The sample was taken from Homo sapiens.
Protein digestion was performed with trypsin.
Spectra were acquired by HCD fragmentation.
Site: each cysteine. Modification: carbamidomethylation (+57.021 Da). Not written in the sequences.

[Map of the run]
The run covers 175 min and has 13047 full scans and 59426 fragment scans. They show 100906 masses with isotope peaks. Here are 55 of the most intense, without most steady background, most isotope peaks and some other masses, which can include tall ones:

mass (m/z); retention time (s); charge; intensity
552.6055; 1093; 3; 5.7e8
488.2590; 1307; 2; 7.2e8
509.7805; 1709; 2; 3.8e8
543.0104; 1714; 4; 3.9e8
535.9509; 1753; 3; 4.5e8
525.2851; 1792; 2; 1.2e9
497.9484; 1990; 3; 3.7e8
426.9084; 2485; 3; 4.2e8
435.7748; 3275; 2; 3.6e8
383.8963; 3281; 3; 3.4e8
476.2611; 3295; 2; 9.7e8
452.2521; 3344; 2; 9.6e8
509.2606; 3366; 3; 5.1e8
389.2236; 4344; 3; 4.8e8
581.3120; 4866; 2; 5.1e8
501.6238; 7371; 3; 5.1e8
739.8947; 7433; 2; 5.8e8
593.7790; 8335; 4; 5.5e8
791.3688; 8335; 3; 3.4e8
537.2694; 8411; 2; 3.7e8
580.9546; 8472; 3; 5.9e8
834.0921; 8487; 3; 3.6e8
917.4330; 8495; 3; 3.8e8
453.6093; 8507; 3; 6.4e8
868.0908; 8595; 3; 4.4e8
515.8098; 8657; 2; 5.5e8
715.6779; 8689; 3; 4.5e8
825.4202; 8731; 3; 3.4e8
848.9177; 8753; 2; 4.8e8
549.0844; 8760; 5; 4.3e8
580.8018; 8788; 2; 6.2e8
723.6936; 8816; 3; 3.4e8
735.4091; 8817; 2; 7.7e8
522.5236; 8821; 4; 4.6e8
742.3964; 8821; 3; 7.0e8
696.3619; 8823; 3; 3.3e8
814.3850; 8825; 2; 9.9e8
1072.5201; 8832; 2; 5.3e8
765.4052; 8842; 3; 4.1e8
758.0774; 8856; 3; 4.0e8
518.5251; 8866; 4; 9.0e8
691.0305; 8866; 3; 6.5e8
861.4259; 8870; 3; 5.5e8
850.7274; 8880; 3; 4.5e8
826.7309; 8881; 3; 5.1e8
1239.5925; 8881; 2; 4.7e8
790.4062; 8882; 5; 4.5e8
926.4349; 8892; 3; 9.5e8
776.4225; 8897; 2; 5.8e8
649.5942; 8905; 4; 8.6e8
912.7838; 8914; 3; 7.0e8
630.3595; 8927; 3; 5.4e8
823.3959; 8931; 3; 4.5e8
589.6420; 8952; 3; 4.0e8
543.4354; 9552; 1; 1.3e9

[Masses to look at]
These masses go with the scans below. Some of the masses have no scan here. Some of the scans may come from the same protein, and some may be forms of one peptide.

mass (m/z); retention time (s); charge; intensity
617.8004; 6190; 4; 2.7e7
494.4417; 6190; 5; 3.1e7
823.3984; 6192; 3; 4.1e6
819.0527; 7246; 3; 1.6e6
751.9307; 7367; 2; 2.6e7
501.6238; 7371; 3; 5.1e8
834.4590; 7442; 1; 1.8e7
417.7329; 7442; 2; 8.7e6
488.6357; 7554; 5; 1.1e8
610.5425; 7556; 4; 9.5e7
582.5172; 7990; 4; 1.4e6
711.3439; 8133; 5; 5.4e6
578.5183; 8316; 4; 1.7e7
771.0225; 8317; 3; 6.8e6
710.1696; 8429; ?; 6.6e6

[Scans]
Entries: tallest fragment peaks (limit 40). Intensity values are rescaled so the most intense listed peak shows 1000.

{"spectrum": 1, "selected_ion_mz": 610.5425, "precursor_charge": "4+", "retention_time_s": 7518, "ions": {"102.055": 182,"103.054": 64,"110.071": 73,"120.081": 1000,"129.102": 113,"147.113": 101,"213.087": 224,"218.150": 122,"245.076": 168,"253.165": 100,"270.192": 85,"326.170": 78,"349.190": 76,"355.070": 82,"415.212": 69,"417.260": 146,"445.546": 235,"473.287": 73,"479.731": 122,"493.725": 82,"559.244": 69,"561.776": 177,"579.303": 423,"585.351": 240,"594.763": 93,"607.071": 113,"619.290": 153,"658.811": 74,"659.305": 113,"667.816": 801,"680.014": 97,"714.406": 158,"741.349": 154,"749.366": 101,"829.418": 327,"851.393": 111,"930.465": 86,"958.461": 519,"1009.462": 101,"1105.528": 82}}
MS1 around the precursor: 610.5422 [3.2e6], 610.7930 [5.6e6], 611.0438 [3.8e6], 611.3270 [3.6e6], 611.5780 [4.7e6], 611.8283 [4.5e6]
Proposed peptides:
1. LRFPAEDEFPDLSAHNNHMAK [99%]
Fragment annotation:
102.055 imm(E)
110.071 imm(H)
120.081 imm(F)
129.102 y1-H2O
147.113 y1
213.087 internal PD
218.150 y2
245.076 internal ED
253.165 b2-NH3
270.192 b2
326.170 internal PDL
349.190 y3
415.212 b7++
417.260 b3
445.546 y12+++
479.731 b8++
561.776 y10++
585.351 b5
619.290 y11++
658.811 y12-H2O++
659.305 b11++
667.816 y12++
741.349 y13++
829.418 b7
851.393 y7
930.465 a8
958.461 b8
1009.462 y9
1105.528 b9

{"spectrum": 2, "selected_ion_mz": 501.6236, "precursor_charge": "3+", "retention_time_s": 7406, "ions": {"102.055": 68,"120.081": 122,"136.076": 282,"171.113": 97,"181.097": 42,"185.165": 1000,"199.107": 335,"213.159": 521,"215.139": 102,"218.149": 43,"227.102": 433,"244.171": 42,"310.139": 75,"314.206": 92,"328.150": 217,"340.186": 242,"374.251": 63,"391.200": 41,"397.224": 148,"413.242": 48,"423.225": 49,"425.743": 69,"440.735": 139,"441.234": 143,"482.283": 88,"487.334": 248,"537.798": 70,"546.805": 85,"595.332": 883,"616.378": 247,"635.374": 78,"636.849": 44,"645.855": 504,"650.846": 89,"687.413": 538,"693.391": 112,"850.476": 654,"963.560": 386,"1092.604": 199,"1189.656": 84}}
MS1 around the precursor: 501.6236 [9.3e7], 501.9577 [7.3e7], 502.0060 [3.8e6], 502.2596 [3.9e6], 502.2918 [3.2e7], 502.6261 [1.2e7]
Proposed peptides:
1. VLTPELYAELRAK [99%]
Fragment annotation:
102.055 imm(E)
136.076 imm(Y)
171.113 internal TP-CO
181.097 internal TP-H2O
185.165 a2
199.107 internal TP
213.159 b2
215.139 internal LT
218.149 y2
227.102 internal PE
244.171 y4++
310.139 internal TPE-H2O
314.206 b3
328.150 internal TPE
340.186 internal PEL
374.251 y3
397.224 y10+++
425.743 y7++
441.234 internal LTPE
482.283 y8++
487.334 y4
537.798 y9-H2O++
546.805 y9++
595.332 y10++
616.378 y5
635.374 b6-H2O
636.849 y11-H2O++
645.855 y11++
687.413 y6
693.391 y12-H2O++
850.476 y7
963.560 y8
1092.604 y9
1189.656 y10

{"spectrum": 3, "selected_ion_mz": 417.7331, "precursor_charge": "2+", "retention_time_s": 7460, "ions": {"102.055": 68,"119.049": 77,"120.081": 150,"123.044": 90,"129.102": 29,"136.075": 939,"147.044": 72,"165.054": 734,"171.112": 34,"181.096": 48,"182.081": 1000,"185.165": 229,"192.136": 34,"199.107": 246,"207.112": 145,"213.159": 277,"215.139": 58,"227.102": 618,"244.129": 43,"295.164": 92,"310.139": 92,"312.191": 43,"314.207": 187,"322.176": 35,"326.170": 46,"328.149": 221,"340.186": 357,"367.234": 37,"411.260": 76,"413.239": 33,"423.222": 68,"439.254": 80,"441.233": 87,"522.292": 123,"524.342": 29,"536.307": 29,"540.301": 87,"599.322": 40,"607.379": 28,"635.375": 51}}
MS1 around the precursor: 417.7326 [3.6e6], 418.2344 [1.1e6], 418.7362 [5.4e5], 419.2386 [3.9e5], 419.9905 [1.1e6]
Relative to scan 2, the neutral mass is about 668.40 Da lighter. The peaks in common include that scan's b2 and b3. Shifted by that mass: that scan's y7 to 182.081 (y1 here), y8 to 295.164 (y2 here).
Proposed peptides:
1. VLTPELY [95%]
Fragment annotation:
102.055 imm(E)
136.075 imm(Y)
171.112 internal TP-CO
181.096 internal TP-H2O
182.081 y1
185.165 a2
199.107 internal TP
213.159 b2
215.139 internal LT
227.102 internal PE
295.164 y2
310.139 internal TPE-H2O
312.191 internal LTP
314.207 b3
322.176 internal PEL-H2O
328.149 internal TPE
340.186 internal PEL
411.260 b4
441.233 internal LTPE
522.292 b5-H2O
540.301 b5
635.375 b6-H2O

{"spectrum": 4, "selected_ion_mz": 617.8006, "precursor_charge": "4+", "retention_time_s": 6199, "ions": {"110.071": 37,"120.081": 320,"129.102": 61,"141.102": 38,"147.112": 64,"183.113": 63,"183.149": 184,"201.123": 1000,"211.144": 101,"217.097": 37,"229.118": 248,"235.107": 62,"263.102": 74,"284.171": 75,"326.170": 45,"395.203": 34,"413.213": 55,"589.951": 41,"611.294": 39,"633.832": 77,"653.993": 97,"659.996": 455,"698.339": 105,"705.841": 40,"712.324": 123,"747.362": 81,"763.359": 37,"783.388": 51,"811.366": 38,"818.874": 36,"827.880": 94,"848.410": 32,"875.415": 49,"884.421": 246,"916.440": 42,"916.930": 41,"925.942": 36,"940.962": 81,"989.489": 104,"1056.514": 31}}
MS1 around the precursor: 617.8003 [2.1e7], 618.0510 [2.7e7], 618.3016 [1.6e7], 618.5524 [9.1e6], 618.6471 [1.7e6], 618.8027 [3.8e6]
Proposed peptides:
1. DLFDPIIEDRHGGYKPSDEHK [99%]
Fragment annotation:
110.071 imm(H)
120.081 imm(F)
129.102 y1-H2O
147.112 y1
183.149 internal PI-CO
201.123 a2
211.144 internal PI
229.118 b2
235.107 internal FD-CO
263.102 internal FD
284.171 y2
326.170 internal DPI
395.203 y3-H2O
413.213 y3
589.951 y15+++
659.996 y17+++
698.339 y18+++
705.841 y12++
712.324 y6
747.362 y19+++
763.359 y13++
818.874 y14-H2O++
827.880 y14++
875.415 y15-H2O++
884.421 y15++
940.962 y16++
989.489 y17++

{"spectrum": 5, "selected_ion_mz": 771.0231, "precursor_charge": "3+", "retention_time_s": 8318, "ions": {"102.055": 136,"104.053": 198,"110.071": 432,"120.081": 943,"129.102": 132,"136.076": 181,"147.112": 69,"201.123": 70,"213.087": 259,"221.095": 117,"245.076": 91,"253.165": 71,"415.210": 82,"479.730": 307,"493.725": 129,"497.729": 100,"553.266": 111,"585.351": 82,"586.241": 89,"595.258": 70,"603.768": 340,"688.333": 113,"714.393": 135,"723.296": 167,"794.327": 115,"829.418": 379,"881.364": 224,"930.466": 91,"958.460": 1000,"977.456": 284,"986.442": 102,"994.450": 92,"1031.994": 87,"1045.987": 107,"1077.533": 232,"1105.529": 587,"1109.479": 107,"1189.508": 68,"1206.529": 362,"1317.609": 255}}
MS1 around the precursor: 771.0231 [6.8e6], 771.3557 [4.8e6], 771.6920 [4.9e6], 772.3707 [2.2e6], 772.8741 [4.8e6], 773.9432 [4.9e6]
Relative to scan 1, the neutral mass is about 128.09 Da lighter. Shared peaks include scan 1's b5, b7, b7++, b8, b8++ and b9. Moved by the same mass, divided by the ion's charge: that scan's y3 to 221.095 (y2 here), y7 to 723.296 (y6 here), y9 to 881.364 (y8 here), y10++ to 497.729 (y9++ here), y12++ to 603.768 (y11++ here).
Proposed peptides:
1. LRFPAEDEFPDLSAHNNHMA [99%]
Fragment annotation:
102.055 imm(E)
104.053 imm(M)
110.071 imm(H)
120.081 imm(F)
201.123 internal LS
213.087 internal PD
221.095 y2
245.076 internal ED
253.165 b2-NH3
415.210 b7++
479.730 b8++
497.729 y9++
553.266 b9++
585.351 b5
586.241 y5
595.258 y11-NH3++
603.768 y11++
714.393 b6
723.296 y6
794.327 y7
829.418 b7
881.364 y8
930.466 a8
958.460 b8
977.456 b17++
994.450 y9
1045.987 b18++
1077.533 a9
1105.529 b9
1109.479 y10
1189.508 y11-NH3
1206.529 y11
1317.609 b11

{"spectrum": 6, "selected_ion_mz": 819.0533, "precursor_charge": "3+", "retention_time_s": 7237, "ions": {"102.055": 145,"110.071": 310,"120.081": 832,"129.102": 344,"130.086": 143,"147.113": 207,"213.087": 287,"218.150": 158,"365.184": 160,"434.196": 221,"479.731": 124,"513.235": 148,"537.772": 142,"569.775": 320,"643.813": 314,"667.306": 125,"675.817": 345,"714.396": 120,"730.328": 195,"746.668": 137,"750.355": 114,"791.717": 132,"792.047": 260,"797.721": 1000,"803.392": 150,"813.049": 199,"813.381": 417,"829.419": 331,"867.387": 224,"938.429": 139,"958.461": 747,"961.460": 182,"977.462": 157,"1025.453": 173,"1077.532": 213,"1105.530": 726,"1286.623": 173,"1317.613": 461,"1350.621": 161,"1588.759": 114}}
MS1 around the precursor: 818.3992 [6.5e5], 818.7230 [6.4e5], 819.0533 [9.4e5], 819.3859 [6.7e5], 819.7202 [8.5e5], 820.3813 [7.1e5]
Relative to scan 1, this peptide measures about 16.00 Da heavier. Shared peaks include that scan's b7, b8, b8++, b9, y1 and y2. Moved by the same mass, divided by the ion's charge: scan 1's y3 to 365.184, y7 to 867.387, y9 to 1025.453, y10++ to 569.775, y12++ to 675.817.
Proposed peptides:
1. LRFPAEDEFPDLSAHNNHM(ox)AK [99%]
Fragment annotation:
102.055 imm(E)
110.071 imm(H)
120.081 imm(F)
129.102 y1-H2O
130.086 y1-NH3
147.113 y1
213.087 internal PD
218.150 y2
365.184 y3
434.196 y7++
479.731 b8++
513.235 y9++
537.772 y10-CH4SO++
569.775 y10++
643.813 y12-CH4SO++
667.306 y12-NH3++
675.817 y12++
714.396 b6
730.328 y6
750.355 b13-H2O++
797.721 precursor-CH4SO+++
803.392 y7-CH4SO
813.049 precursor-H2O+++
813.381 precursor-NH3+++
829.419 b7
867.387 y7
938.429 y8
958.461 b8
961.460 y9-CH4SO
977.462 b17++
1025.453 y9
1077.532 a9
1105.530 b9
1286.623 y12-CH4SO
1317.613 b11
1350.621 y12
1588.759 b14

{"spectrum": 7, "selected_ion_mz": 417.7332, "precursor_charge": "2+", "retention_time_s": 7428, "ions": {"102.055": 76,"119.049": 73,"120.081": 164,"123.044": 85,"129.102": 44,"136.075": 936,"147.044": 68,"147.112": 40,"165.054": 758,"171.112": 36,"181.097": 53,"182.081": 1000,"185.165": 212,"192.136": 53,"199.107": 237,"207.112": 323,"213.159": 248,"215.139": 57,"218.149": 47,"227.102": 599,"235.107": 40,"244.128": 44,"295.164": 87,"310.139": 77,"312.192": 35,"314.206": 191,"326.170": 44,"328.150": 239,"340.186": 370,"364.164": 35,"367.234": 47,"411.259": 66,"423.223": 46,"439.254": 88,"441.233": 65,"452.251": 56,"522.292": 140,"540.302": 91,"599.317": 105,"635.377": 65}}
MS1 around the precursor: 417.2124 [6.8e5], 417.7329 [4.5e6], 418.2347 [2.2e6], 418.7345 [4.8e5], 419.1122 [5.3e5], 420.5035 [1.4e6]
The same precursor as scan 3. Shared peaks include scan 3's b2, b3, b4, b5, y1 and y2.
Proposed peptides:
1. VLTPELY [98%]
Fragment annotation:
102.055 imm(E)
136.075 imm(Y)
171.112 internal TP-CO
181.097 internal TP-H2O
182.081 y1
185.165 a2
199.107 internal TP
213.159 b2
215.139 internal LT
227.102 internal PE
295.164 y2
310.139 internal TPE-H2O
312.192 internal LTP
314.206 b3
328.150 internal TPE
340.186 internal PEL
411.259 b4
441.233 internal LTPE
522.292 b5-H2O
540.302 b5
635.377 b6-H2O

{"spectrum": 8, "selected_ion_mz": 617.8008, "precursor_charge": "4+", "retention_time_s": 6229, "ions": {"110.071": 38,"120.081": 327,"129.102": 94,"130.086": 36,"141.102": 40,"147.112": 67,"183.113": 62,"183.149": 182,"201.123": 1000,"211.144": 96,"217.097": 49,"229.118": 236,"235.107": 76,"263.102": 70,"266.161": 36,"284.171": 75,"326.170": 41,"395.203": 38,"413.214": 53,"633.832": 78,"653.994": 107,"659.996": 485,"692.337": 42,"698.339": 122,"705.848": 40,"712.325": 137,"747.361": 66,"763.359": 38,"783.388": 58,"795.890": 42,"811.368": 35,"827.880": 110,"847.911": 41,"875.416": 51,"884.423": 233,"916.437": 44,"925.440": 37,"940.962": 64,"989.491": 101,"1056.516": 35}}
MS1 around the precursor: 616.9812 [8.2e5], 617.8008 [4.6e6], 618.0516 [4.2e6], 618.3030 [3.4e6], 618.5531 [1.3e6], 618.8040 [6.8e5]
The same precursor as scan 4. Shared peaks include that scan's y13++, y14++, y15++, y16++, y17++, y17+++, y18+++ and y19+++.
Proposed peptides:
1. DLFDPIIEDRHGGYKPSDEHK [99%]
Fragment annotation:
110.071 imm(H)
120.081 imm(F)
129.102 y1-H2O
130.086 y1-NH3
147.112 y1
183.149 internal PI-CO
201.123 a2
211.144 internal PI
229.118 b2
235.107 internal FD-CO
263.102 internal FD
266.161 y2-H2O
284.171 y2
326.170 internal DPI
395.203 y3-H2O
413.214 y3
659.996 y17+++
698.339 y18+++
705.848 y12++
712.325 y6
747.361 y19+++
763.359 y13++
827.880 y14++
875.416 y15-H2O++
884.423 y15++
940.962 y16++
989.491 y17++

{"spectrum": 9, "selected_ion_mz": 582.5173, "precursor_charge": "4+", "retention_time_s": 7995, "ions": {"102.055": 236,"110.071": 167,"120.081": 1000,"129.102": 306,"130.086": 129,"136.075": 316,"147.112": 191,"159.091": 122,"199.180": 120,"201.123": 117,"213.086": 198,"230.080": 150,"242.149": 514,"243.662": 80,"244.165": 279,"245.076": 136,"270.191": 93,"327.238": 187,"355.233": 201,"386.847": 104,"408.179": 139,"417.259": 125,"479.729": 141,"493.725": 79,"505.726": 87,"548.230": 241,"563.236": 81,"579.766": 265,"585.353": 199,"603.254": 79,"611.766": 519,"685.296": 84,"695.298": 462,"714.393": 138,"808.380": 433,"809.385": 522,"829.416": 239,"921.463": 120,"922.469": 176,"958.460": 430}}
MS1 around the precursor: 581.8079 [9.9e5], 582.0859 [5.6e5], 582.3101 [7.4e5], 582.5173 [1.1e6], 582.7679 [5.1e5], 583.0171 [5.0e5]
Against scan 5, the neutral mass is about 15.99 Da heavier. Shared peaks include that scan's b5, b6, b7, b8 and b8++. Moved by the same mass, divided by the ion's charge: scan 5's y9++ to 505.726, y11++ to 611.766.
Proposed peptides:
1. LRFPAEDEFPDLSAHNNHM(ox)A [90%]
Fragment annotation:
102.055 imm(E)
110.071 imm(H)
120.081 imm(F)
270.191 b2
408.179 y11+++
417.259 b3
479.729 b8++
505.726 y9++
563.236 y10++
579.766 y11-CH4SO++
585.353 b5
603.254 y11-NH3++
611.766 y11++
685.296 y12++
714.393 b6
829.416 b7
958.460 b8

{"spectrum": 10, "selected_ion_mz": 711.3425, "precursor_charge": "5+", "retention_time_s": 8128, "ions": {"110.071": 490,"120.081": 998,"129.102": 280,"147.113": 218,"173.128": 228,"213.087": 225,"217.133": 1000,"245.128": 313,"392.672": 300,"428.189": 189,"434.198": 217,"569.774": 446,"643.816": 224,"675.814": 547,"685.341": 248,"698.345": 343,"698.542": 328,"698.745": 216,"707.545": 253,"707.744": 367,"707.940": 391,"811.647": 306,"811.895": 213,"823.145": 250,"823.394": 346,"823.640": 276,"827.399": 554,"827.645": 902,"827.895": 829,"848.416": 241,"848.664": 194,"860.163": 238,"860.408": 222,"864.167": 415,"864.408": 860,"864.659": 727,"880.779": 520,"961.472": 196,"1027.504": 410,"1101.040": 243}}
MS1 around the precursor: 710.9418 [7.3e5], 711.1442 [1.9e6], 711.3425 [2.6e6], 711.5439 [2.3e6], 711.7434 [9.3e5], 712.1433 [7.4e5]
Proposed peptides:
1. PFSNSHNALKLRFPAEDEFPDLSAHNNHM(ox)AK at M+2 [85%]
Fragment annotation:
110.071 imm(H)
120.081 imm(F)
129.102 y1-H2O
147.113 y1
217.133 a2
245.128 b2
392.672 b7++
428.189 b8++
434.198 y7++
569.774 y10++
643.816 y12-CH4SO++
675.814 y12++
685.341 b18+++
707.545 precursor-NH3^5
707.744 precursor-NH3^5 iso1
707.940 precursor-NH3^5 iso2
1027.504 b18++
1101.040 b19++

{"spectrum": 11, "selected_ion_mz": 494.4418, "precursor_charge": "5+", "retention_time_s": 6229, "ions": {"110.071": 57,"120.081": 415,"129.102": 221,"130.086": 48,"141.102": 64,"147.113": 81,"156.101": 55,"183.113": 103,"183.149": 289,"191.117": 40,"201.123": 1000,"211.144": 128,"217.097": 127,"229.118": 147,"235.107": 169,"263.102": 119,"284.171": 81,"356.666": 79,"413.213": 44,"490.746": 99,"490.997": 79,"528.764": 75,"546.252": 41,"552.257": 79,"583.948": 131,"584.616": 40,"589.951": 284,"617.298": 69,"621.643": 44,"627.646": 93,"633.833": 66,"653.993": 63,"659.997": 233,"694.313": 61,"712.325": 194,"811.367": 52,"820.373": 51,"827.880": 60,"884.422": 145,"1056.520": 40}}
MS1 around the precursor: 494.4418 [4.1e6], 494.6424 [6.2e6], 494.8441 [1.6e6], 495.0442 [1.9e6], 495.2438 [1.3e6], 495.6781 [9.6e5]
Same neutral mass as scan 4, at another charge. Shared peaks include that scan's y1, y2, y3, y6, y14++, y15++, y15+++ and y17+++.
Proposed peptides:
1. DLFDPIIEDRHGGYKPSDEHK [90%]
Fragment annotation:
110.071 imm(H)
120.081 imm(F)
129.102 y1-H2O
130.086 y1-NH3
147.113 y1
183.149 internal PI-CO
201.123 a2
211.144 internal PI
229.118 b2
235.107 internal FD-CO
263.102 internal FD
284.171 y2
356.666 y6++
413.213 y3
552.257 y14+++
589.951 y15+++
627.646 y16+++
659.997 y17+++
694.313 y6-H2O
712.325 y6
827.880 y14++
884.422 y15++

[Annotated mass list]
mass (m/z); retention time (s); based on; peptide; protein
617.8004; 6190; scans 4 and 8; DLFDPIIEDRHGGYKPSDEHK; CKB
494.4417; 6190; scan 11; DLFDPIIEDRHGGYKPSDEHK; CKB
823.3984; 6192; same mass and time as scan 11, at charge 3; DLFDPIIEDRHGGYKPSDEHK; CKB
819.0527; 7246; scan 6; LRFPAEDEFPDLSAHNNHM(ox)AK; CKB
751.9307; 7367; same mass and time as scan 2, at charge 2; VLTPELYAELRAK; CKB
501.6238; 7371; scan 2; VLTPELYAELRAK; CKB
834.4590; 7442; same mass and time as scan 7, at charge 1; VLTPELY; CKB
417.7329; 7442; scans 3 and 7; VLTPELY; CKB
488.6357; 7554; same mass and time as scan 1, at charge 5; LRFPAEDEFPDLSAHNNHMAK; CKB
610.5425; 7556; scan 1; LRFPAEDEFPDLSAHNNHMAK; CKB
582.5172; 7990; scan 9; LRFPAEDEFPDLSAHNNHM(ox)A; CKB
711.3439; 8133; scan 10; PFSNSHNALKLRFPAEDEFPDLSAHNNHM(ox)AK at M+2; CKB
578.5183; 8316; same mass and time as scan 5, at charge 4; LRFPAEDEFPDLSAHNNHMA; CKB
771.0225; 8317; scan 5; LRFPAEDEFPDLSAHNNHMA; CKB
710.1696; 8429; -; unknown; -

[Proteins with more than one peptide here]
- Scans 1, 2, 3, 4, 5, 6, 7, 8, 9, 10 and 11: 6 peptides of Creatine kinase B-type (CKB, P12277). These scans cover residues 2-45 and 87-107 of its 381 residues.